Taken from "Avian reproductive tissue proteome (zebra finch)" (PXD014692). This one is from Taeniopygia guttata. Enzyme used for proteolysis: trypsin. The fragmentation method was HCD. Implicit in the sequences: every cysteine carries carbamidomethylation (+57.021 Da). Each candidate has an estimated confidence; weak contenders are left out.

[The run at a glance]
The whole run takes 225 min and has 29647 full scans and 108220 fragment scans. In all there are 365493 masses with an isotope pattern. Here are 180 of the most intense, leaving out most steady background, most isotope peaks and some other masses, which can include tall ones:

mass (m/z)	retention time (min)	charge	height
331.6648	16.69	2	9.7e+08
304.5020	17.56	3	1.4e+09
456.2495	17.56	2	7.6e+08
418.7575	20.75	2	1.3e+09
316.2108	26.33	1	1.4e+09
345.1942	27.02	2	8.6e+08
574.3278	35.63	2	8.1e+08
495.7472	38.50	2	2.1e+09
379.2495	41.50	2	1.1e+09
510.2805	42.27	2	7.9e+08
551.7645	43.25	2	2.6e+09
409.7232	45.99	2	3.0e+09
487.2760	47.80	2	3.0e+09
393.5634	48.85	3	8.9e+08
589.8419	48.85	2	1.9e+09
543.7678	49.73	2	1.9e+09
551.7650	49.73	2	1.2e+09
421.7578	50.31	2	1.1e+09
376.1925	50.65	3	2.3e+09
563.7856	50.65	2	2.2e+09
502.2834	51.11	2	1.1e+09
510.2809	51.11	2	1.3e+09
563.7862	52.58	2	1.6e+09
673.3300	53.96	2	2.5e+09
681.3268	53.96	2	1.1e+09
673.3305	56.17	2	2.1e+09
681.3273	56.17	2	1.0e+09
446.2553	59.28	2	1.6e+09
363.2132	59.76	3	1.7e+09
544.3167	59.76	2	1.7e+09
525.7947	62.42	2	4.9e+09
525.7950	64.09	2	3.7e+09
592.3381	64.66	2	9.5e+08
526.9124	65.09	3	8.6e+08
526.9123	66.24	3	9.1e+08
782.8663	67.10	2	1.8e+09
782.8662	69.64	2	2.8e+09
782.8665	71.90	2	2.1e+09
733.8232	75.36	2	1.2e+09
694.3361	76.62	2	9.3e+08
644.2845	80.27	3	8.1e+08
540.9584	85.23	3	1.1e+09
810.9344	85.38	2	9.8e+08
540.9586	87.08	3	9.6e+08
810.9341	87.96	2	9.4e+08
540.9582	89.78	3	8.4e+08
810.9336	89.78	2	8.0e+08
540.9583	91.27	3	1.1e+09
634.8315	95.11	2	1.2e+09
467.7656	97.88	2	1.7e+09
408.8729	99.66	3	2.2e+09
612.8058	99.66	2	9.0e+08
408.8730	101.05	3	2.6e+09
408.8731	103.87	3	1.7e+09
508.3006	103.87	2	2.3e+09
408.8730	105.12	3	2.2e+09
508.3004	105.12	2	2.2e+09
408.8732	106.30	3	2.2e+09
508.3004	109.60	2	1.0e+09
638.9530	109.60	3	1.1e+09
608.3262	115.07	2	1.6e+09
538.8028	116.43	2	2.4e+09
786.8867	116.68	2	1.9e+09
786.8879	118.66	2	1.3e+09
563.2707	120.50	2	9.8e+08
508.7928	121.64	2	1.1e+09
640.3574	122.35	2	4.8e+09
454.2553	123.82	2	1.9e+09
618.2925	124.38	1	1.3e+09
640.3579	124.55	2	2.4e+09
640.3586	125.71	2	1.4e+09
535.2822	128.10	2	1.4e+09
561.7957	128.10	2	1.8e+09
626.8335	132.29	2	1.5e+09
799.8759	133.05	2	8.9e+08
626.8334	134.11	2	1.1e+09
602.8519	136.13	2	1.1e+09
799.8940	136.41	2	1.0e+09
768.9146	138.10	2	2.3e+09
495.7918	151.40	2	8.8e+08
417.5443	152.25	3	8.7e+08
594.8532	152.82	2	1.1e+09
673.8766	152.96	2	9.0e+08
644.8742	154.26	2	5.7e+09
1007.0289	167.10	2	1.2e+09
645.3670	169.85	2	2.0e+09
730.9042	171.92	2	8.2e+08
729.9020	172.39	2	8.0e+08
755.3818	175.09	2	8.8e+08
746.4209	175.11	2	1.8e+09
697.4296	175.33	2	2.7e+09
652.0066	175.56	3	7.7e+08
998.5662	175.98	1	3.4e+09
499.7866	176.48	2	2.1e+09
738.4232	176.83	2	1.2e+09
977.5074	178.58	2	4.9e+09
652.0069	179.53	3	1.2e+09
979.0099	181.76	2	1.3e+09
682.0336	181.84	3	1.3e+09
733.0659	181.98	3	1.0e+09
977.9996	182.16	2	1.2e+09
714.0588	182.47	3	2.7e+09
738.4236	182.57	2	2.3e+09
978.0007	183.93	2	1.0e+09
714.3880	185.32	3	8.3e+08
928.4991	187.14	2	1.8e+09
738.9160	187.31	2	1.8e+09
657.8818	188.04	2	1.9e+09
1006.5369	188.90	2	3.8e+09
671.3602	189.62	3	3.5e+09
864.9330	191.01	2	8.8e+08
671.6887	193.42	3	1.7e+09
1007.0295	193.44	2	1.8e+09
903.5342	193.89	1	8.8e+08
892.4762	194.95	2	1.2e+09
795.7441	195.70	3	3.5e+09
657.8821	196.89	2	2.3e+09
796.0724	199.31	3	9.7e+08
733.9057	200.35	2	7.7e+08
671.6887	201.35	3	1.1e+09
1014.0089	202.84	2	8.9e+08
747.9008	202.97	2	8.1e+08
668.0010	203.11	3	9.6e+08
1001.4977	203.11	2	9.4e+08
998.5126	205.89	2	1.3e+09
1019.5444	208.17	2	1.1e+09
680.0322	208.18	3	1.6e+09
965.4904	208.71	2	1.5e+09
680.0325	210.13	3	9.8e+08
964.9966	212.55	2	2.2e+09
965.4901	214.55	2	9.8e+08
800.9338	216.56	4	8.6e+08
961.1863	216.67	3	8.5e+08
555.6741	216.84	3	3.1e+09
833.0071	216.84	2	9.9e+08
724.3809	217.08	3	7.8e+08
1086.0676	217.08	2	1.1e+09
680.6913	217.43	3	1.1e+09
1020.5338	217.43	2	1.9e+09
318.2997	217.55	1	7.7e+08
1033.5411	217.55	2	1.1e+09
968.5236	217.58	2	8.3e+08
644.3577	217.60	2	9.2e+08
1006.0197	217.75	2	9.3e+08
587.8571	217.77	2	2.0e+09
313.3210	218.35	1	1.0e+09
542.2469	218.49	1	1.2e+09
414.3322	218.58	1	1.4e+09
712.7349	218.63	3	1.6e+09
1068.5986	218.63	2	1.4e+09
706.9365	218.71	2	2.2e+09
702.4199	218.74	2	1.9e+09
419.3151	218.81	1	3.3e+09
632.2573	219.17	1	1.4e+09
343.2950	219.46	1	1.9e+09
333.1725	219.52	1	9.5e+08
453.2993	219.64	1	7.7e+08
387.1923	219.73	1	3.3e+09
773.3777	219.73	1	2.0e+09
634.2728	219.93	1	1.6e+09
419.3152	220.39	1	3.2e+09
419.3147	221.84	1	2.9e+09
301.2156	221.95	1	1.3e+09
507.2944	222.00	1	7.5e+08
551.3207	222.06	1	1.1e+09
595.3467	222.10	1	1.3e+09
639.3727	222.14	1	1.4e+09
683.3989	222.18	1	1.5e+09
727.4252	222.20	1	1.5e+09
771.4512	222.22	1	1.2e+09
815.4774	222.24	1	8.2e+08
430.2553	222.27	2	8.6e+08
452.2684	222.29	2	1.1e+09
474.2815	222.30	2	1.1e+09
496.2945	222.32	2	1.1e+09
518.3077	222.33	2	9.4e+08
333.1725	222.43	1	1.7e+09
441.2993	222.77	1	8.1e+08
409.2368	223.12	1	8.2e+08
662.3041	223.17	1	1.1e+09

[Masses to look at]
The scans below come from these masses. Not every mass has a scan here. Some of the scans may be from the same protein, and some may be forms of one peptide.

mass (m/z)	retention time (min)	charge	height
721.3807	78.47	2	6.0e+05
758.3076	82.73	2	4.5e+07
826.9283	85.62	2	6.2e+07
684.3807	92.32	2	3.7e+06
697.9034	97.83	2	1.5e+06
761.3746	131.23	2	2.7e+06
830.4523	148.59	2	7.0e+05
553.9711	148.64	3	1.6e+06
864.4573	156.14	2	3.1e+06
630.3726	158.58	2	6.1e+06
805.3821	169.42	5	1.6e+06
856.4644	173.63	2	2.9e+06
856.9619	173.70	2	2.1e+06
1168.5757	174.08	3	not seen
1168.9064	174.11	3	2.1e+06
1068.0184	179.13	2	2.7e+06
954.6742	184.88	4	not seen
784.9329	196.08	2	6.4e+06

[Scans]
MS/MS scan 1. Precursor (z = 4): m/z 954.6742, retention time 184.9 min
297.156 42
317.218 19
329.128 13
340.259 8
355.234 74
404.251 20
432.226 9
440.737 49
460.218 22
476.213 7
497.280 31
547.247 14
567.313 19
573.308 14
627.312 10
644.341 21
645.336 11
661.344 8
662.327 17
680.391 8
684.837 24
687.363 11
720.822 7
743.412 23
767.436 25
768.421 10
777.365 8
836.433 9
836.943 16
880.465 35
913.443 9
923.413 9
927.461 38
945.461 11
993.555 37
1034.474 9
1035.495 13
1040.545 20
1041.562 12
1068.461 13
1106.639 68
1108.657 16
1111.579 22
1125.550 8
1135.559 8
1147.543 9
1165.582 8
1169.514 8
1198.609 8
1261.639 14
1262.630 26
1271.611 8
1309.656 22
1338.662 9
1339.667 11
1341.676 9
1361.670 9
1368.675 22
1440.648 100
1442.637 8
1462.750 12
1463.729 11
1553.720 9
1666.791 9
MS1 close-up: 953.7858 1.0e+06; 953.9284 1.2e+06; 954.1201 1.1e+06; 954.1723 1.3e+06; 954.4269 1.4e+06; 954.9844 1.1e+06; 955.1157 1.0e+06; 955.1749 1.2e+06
Annotated peaks: none made
Possible identities: no peptide assigned

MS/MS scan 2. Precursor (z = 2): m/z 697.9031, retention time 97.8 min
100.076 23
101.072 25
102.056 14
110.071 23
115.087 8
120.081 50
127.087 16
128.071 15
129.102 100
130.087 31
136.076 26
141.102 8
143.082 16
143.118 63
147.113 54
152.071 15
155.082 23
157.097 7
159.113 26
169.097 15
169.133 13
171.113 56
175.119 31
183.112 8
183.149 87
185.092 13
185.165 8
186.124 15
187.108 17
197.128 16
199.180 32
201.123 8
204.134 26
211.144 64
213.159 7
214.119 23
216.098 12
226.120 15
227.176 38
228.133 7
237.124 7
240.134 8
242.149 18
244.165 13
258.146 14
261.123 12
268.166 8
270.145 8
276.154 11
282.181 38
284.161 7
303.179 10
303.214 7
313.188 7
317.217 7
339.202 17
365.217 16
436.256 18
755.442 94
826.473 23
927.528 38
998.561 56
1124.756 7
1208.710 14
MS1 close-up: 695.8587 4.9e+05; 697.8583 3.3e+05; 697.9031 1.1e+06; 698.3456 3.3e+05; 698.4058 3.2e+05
Annotated peaks:
175.119,y1 +R
303.179,y2 +Q
755.442,y6
826.473,y7 +A
927.528,y8 +T
998.561,y9 +A
1208.710,y11 +PL
187.108,b2 +SV
284.161,b3 +P
169.097,b2-H2O
159.113,a2
270.145,int(TAP)
282.181,int(PLA)
101.072,Q immonium
102.056,E immonium
Possible identities:
  SVPLATAPIIEQR (prob. 99%)

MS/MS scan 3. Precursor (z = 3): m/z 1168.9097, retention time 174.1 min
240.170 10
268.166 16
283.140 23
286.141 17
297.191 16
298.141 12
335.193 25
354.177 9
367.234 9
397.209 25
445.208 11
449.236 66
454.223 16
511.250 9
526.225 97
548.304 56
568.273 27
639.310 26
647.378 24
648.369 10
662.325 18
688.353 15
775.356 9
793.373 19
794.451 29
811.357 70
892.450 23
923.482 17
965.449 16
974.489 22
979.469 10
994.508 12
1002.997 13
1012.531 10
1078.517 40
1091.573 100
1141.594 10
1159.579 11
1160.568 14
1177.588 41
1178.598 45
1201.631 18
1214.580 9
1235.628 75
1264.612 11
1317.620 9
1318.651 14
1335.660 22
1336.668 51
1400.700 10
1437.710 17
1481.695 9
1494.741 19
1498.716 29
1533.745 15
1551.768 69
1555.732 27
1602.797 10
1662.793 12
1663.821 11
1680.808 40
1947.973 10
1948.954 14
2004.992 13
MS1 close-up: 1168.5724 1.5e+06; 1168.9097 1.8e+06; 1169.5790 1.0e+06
Annotated peaks:
335.193,y3 +TSK
449.236,y4 +N
548.304,y5 +V
647.378,y6 +V
794.451,y7 +F
923.482,y8 +E
1091.573,y10 +PA
1178.598,y11 +S
1235.628,y12 +G
1336.668,y13 +T
1437.710,y14 +T
1494.741,y15 +G
1551.768,y16 +G
1680.808,y17 +E
1947.973,y20 +PGL
974.489,y20^2+
2004.992,y21 +G
1002.997,y21^2+
286.141,b3 +VGE
568.273,b6 +PGQ
639.310,b7 +A
811.357,b9 +GD
1078.517,b12 +PGL
1177.588,b13 +V
1264.612,b14 +S
1335.660,b15 +A
1498.716,b16 +Y
1555.732,b17 +G
1533.745,y16-H2O
1662.793,y17-H2O
1159.579,b13-H2O
1160.568,b13-NH3
1481.695,b16-NH3
268.166,int(PGL)
283.140,int(PGQ)
298.141,int(PAE)
354.177,int(PGQA)
367.234,int(PGLV)
397.209,int(PGLE)
445.208,int(PAEF)
511.250,int(PGLEGG)
526.225,int(PGQAGD)
Possible identities:
  VGEPGQAGDPGLVSAYGPGLEGGTTGSPAEFVVNTSK with an M+2 precursor (prob. 99%)

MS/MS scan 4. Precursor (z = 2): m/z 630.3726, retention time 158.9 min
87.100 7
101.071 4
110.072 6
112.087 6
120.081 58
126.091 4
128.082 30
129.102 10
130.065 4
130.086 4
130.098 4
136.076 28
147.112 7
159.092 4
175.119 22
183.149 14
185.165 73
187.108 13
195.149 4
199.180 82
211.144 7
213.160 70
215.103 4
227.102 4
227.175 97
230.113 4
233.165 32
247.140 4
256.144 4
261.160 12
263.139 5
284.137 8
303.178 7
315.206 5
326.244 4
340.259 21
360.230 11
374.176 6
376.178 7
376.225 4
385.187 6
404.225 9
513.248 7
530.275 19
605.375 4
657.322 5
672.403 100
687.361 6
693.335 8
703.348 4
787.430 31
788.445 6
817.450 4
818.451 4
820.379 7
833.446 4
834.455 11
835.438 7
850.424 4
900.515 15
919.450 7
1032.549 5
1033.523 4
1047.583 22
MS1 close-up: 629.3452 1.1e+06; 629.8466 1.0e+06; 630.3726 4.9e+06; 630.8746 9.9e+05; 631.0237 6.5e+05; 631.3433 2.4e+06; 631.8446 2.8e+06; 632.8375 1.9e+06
Annotated peaks:
175.119,y1 +R
672.403,y6
787.430,y7 +D
900.515,y8 +I
1047.583,y9 +F
213.160,b2 +VL
360.230,b3 +F
195.149,b2-H2O
185.165,a2
233.165,int(LF-CO)
261.160,int(LF)
112.087,R-NH3 immonium
120.081,F immonium
Possible identities:
  VLFIDPSLTVR (prob. 99%)

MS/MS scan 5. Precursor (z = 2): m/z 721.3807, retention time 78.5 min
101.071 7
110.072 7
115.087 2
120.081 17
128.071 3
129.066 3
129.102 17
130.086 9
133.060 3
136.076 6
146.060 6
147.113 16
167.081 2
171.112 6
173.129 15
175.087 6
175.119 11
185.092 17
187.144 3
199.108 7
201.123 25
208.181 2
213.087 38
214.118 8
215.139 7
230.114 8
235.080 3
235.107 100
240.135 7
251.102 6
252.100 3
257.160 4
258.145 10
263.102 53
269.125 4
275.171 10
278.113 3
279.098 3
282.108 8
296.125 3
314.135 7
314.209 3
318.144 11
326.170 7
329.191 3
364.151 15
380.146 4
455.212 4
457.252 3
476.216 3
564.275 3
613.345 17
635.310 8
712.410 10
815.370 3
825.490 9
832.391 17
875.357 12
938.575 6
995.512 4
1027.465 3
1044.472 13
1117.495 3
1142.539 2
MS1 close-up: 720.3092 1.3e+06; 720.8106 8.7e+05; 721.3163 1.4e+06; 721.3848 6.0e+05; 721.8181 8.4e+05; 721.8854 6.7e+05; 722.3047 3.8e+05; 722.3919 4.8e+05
Annotated peaks:
175.119,y1 +R
329.191,y3 +GP
457.252,y4 +Q
613.345,y6 +GV
712.410,y7 +V
825.490,y8 +L
938.575,y9 +L
129.066,b2 +AG
101.071,a2
Possible identities:
  AGNNM[+15.9949]LLVGVQGPR (prob. 90%)

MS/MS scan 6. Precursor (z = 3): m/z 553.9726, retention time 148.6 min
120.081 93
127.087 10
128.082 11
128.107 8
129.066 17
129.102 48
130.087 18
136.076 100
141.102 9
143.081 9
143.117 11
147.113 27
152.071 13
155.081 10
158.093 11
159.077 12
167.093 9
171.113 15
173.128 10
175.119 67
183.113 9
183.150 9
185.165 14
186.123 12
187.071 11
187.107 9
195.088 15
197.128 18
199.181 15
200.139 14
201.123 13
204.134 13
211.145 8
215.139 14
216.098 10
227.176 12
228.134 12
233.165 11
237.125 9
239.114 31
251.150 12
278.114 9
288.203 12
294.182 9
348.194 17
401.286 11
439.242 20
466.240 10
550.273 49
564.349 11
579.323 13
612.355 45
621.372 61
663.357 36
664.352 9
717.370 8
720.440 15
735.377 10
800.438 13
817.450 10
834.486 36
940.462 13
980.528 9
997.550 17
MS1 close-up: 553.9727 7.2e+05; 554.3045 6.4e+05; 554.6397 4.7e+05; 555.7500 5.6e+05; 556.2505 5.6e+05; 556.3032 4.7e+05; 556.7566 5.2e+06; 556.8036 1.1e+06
Annotated peaks:
175.119,y1 +R
288.203,y2 +L
401.286,y3 +L
564.349,y4 +Y
621.372,y5 +G
720.440,y6 +V
834.486,y7 +N
997.550,y8 +Y
251.150,b2 +HL
550.273,b5 +GNQ
663.357,b6 +L
940.462,b8 +YN
158.093,y1-NH3
817.450,y7-NH3
980.528,y8-NH3
136.076,Y immonium
Possible identities:
  HLGNQLYNVGYLLR (prob. 99%)

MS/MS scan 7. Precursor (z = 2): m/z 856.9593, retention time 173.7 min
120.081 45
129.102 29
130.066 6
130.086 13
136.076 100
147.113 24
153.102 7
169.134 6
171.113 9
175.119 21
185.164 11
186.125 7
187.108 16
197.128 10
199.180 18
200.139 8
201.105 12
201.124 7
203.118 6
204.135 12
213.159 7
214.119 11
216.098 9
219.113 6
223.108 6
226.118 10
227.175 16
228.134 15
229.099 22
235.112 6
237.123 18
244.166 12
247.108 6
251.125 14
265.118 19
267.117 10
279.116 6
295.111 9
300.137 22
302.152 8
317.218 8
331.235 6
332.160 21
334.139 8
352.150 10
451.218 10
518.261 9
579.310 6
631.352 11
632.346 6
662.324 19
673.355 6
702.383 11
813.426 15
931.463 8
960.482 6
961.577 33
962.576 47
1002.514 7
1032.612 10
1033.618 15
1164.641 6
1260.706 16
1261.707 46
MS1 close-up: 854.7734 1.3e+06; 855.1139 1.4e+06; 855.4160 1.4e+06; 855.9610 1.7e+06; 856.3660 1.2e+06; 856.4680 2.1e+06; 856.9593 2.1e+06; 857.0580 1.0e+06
Annotated peaks:
147.113,y1 +K
331.235,y3 +AI
961.577,y9
1032.612,y10 +A
1260.706,y12 +PM
187.108,b2 +VS
451.218,b4 +YT
129.102,y1-H2O
130.086,y1-NH3
332.160,b3-H2O
226.118,int(APG)
300.137,int(PMA)
334.139,int(SYT-H2O)
352.150,int(SYT)
518.261,int(PGSYL)
136.076,Y immonium
962.576,y9 13C
1033.618,y10 13C
1261.707,y12 13C
Possible identities:
  VSYTPMAPGSYLIAIK with an M+2 precursor (prob. 85%)

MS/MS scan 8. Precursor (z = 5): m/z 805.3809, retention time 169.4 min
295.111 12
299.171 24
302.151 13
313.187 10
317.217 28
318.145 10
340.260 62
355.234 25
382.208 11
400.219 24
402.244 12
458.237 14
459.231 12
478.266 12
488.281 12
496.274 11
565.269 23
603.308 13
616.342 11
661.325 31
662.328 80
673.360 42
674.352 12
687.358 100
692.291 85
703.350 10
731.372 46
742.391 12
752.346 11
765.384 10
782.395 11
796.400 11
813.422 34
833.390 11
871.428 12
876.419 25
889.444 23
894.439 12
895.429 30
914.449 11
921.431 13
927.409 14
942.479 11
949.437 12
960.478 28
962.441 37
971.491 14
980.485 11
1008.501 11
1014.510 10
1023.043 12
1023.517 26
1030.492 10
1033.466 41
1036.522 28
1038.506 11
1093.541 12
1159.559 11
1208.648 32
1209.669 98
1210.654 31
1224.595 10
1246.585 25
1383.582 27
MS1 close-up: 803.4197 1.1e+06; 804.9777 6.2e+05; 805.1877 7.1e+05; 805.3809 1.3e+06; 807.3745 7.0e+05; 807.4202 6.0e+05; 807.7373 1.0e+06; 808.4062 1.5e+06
Annotated peaks: none made
Possible identities: unidentified

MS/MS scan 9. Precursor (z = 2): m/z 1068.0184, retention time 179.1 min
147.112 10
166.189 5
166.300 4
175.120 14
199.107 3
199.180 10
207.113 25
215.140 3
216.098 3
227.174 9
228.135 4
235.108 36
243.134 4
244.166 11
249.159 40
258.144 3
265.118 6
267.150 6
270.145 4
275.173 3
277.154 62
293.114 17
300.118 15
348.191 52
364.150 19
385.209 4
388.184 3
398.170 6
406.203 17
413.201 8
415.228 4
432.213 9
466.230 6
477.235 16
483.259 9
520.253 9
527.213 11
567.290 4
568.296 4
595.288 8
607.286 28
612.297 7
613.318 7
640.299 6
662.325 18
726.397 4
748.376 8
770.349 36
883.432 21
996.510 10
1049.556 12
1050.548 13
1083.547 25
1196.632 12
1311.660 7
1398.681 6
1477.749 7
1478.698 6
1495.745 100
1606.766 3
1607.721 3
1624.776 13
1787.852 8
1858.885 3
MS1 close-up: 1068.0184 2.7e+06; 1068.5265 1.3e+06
Annotated peaks:
147.112,y1 +K
275.173,y2 +Q
520.253,y4 +NM
607.286,y5 +S
770.349,y6 +Y
883.432,y7 +L
996.510,y8 +L
1083.547,y9 +S
1196.632,y10 +I
1311.660,y11 +D
1398.681,y12 +S
1495.745,y13 +P
748.376,y13^2+
1624.776,y14 +E
1787.852,y15 +Y
1858.885,y16 +A
277.154,b2 +LY
348.191,b3 +A
640.299,b5 +YE
258.144,y2-NH3
1606.766,y14-H2O
249.159,a2
612.297,a5
199.180,int(LL-CO)
207.113,int(YA-CO)
227.174,int(LL)
235.108,int(YA)
265.118,int(YE-CO)
293.114,int(YE)
300.118,int(PSD)
364.150,int(AYE)
398.170,int(YAY)
413.201,int(PSDI)
527.213,int(YAYE)
613.318,int(PSDISL)
Possible identities:
  LYAYEPSDISLLYSNMQK (prob. 99%)

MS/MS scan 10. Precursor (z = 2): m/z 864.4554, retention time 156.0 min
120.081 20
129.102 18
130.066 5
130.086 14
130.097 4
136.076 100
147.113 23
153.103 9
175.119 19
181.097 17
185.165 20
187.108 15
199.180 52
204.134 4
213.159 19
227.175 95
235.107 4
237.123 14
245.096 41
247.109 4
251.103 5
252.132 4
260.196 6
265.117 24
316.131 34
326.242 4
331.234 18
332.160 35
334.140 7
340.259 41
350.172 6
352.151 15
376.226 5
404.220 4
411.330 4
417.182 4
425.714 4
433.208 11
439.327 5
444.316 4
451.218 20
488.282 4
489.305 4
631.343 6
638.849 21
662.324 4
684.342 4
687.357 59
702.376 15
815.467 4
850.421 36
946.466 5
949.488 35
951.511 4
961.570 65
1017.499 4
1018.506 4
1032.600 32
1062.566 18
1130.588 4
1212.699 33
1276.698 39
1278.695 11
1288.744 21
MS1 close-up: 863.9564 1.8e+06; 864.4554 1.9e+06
Annotated peaks:
147.113,y1 +K
260.196,y2 +I
331.234,y3 +A
444.316,y4 +I
961.570,y9
1032.600,y10 +A
1276.698,y12 +PM[+15.9949]
638.849,y12^2+
187.108,b2 +VS
350.172,b3 +Y
451.218,b4 +T
129.102,y1-H2O
130.086,y1-NH3
1212.699,y12-CH4SO
332.160,b3-H2O
433.208,b4-H2O
316.131,int(PM[+15.9949]A)
334.140,int(SYT-H2O)
352.151,int(SYT)
417.182,int(TPM[+15.9949]A)
631.343,int(PGSYLI)
136.076,Y immonium
Possible identities:
  VSYTPM[+15.9949]APGSYLIAIK with an M+1 precursor (prob. 95%)

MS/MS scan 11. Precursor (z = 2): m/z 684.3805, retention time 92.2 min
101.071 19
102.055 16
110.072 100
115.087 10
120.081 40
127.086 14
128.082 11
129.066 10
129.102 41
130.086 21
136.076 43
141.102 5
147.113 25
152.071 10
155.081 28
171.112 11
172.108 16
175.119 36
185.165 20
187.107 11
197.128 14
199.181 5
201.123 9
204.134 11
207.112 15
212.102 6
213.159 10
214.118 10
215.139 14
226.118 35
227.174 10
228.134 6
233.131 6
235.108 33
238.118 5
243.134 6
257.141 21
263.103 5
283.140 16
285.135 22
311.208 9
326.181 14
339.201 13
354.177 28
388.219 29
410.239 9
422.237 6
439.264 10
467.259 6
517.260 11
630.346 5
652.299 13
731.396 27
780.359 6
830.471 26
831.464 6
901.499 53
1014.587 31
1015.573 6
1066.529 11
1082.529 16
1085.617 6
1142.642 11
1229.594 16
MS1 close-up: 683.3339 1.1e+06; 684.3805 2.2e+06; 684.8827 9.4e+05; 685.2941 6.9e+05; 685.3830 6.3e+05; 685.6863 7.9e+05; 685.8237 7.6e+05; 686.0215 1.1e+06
Annotated peaks:
147.113,y1 +K
388.219,y4 +GPS
517.260,y5 +E
630.346,y6 +I
731.396,y7 +T
901.499,y9 +AV
1014.587,y10 +L
1085.617,y11 +A
1142.642,y12 +G
129.066,b2 +AG
226.118,b3 +P
283.140,b4 +G
354.177,b5 +A
467.259,b6 +L
129.102,y1-H2O
130.086,y1-NH3
101.071,a2
326.181,a5
439.264,a6
212.102,int(GPG)
339.201,int(PGAL)
410.239,int(PGALA)
102.055,E immonium
Possible identities:
  AGPGALAVTIEGPSK (prob. 99%)

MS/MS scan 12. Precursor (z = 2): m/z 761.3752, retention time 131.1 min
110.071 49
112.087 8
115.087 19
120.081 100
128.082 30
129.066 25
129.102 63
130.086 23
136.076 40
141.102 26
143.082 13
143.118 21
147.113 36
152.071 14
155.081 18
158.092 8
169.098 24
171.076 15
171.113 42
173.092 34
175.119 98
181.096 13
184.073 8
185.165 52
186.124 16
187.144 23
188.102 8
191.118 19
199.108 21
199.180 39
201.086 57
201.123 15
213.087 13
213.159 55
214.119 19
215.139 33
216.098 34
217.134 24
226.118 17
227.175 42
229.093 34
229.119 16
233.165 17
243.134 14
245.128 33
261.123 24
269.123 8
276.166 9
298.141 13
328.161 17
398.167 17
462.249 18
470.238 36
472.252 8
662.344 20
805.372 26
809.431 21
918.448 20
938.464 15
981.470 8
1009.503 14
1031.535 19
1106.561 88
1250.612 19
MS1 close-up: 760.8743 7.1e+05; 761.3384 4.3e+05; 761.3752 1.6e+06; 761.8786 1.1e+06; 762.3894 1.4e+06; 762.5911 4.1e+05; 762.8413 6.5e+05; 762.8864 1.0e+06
Annotated peaks:
175.119,y1 +R
276.166,y2 +T
462.249,y3 +W
809.431,y6 +FSI
938.464,y7 +E
1009.503,y8 +A
1106.561,y9 +P
1250.612,y11 +GS
201.086,b2 +AE
158.092,y1-NH3
398.167,b5-H2O
173.092,a2
216.098,int(AGS)
298.141,int(PAE)
112.087,R-NH3 immonium
120.081,F immonium
Possible identities:
  AEAGSPAEFSIWTR (prob. 90%)

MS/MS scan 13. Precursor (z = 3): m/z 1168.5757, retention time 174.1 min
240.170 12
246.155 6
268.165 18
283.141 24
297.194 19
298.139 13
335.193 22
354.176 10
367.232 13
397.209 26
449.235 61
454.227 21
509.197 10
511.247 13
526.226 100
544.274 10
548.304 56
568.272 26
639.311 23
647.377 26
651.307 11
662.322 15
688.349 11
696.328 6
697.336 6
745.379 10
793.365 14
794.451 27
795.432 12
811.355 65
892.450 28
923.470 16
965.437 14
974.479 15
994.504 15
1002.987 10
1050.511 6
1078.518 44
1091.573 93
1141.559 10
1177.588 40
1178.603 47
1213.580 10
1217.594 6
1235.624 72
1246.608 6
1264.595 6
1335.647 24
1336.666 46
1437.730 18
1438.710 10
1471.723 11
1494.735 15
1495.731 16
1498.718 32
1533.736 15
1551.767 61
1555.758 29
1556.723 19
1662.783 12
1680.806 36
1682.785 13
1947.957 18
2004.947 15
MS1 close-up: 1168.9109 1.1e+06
Annotated peaks:
335.193,y3 +TSK
449.235,y4 +N
548.304,y5 +V
647.377,y6 +V
794.451,y7 +F
923.470,y8 +E
994.504,y9 +A
1091.573,y10 +P
1178.603,y11 +S
1235.624,y12 +G
1336.666,y13 +T
1437.730,y14 +T
1494.735,y15 +G
1551.767,y16 +G
1680.806,y17 +E
1947.957,y20 +PGL
974.479,y20^2+
1002.987,y21^2+ +G
568.272,b6
639.311,b7 +A
696.328,b8 +G
811.355,b9 +D
965.437,b11 +PG
1078.518,b12 +L
1177.588,b13 +V
1264.595,b14 +S
1335.647,b15 +A
1498.718,b16 +Y
1555.758,b17 +G
1217.594,y12-H2O
1533.736,y16-H2O
1662.783,y17-H2O
1246.608,b14-H2O
268.165,int(PGL)
283.141,int(PGQ)
298.139,int(PAE)
354.176,int(PGQA)
367.232,int(PGLV)
397.209,int(PGLE)
454.227,int(PGLEG)
511.247,int(PGLEGG)
526.226,int(PGQAGD)
544.274,int(PAEFV)
697.336,b8 13C
1495.731,y15 13C
Possible identities:
  VGEPGQAGDPGLVSAYGPGLEGGTTGSPAEFVVNTSK with an M+1 precursor (prob. 99%)

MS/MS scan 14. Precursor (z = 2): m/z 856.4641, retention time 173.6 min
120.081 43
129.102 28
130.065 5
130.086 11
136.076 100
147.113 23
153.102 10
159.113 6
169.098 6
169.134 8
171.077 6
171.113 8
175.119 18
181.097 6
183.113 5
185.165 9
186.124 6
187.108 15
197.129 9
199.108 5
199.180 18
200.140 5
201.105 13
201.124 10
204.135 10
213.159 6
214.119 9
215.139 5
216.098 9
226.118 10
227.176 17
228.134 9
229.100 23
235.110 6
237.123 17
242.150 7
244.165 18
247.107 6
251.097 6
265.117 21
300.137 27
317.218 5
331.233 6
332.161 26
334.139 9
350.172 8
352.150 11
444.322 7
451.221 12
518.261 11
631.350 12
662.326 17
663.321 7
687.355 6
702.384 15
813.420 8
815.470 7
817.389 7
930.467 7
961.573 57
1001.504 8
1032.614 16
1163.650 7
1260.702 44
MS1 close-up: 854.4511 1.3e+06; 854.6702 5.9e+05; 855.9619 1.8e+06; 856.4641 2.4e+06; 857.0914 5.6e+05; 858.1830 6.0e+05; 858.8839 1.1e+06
Annotated peaks:
147.113,y1 +K
331.233,y3 +AI
444.322,y4 +I
961.573,y9
1032.614,y10 +A
1163.650,y11 +M
1260.702,y12 +P
187.108,b2 +VS
350.172,b3 +Y
451.221,b4 +T
129.102,y1-H2O
130.086,y1-NH3
169.098,b2-H2O
332.161,b3-H2O
159.113,a2
226.118,int(APG)
300.137,int(PMA)
334.139,int(SYT-H2O)
352.150,int(SYT)
518.261,int(PGSYL)
631.350,int(PGSYLI)
136.076,Y immonium
Possible identities:
  VSYTPMAPGSYLIAIK with an M+1 precursor (prob. 99%)

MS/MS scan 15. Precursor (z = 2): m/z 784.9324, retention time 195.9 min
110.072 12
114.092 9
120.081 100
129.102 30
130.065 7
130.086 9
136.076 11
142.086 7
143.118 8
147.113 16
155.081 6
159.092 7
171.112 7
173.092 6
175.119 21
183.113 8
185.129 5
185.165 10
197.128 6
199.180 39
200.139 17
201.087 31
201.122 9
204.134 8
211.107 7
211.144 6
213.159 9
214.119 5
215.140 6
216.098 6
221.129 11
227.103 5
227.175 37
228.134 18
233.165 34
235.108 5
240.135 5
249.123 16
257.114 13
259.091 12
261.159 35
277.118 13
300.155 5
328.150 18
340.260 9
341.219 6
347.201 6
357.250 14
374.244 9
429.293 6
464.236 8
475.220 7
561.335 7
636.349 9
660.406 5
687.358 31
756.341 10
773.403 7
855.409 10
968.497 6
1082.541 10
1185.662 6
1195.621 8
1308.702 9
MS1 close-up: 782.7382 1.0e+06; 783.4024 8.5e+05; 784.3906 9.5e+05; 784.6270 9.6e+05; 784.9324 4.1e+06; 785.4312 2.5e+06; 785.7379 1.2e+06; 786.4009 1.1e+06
Annotated peaks:
147.113,y1 +K
464.236,y4 +TTD
756.341,y6 +YE
855.409,y7 +V
968.497,y8 +L
1082.541,y9 +N
1195.621,y10 +L
1308.702,y11 +L
261.159,b2 +FI
374.244,b3 +L
129.102,y1-H2O
130.086,y1-NH3
233.165,a2
340.260,int(ILL)
341.219,int(LLN)
120.081,F immonium
136.076,Y immonium
Possible identities:
  FILLNLVYETTDK (prob. 99%)

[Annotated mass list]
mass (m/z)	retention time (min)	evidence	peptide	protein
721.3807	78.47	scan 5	AGNNM[+15.9949]LLVGVQGPR	FLNA
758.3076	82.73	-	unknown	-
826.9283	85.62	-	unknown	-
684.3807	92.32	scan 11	AGPGALAVTIEGPSK	FLNA
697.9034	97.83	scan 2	SVPLATAPIIEQR	COPG1
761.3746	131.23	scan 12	AEAGSPAEFSIWTR	FLNA
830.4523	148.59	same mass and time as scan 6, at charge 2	HLGNQLYNVGYLLR	FLNA
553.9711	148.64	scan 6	HLGNQLYNVGYLLR	FLNA
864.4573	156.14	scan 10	VSYTPM[+15.9949]APGSYLIAIK with an M+1 precursor	FLNA
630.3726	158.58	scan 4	VLFIDPSLTVR	AGR2
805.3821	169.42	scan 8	unknown	-
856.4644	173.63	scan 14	VSYTPMAPGSYLIAIK with an M+1 precursor	FLNA
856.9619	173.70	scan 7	VSYTPMAPGSYLIAIK with an M+2 precursor	FLNA
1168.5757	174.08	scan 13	VGEPGQAGDPGLVSAYGPGLEGGTTGSPAEFVVNTSK with an M+1 precursor	FLNA
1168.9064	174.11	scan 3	VGEPGQAGDPGLVSAYGPGLEGGTTGSPAEFVVNTSK with an M+2 precursor	FLNA
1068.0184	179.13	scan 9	LYAYEPSDISLLYSNMQK	AGR2
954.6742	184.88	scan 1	unknown	-
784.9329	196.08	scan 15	FILLNLVYETTDK	AGR2

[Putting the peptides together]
- Scans 3, 5, 6, 7, 10, 11, 12, 13 and 14: 6 peptides of Filamin-A-like (FLNA, A0A674HNA8). These scans cover residues 2274-2287, 2443-2494, 2508-2523, 2613-2626 and 2636-2649 of its 2675 residues.
- Scans 4, 9 and 15: 3 peptides of Anterior gradient 2, protein disulphide isomerase family member (AGR2, H0YWH6). These scans cover residues 101-113, 125-135 and 146-163 of its 172 residues.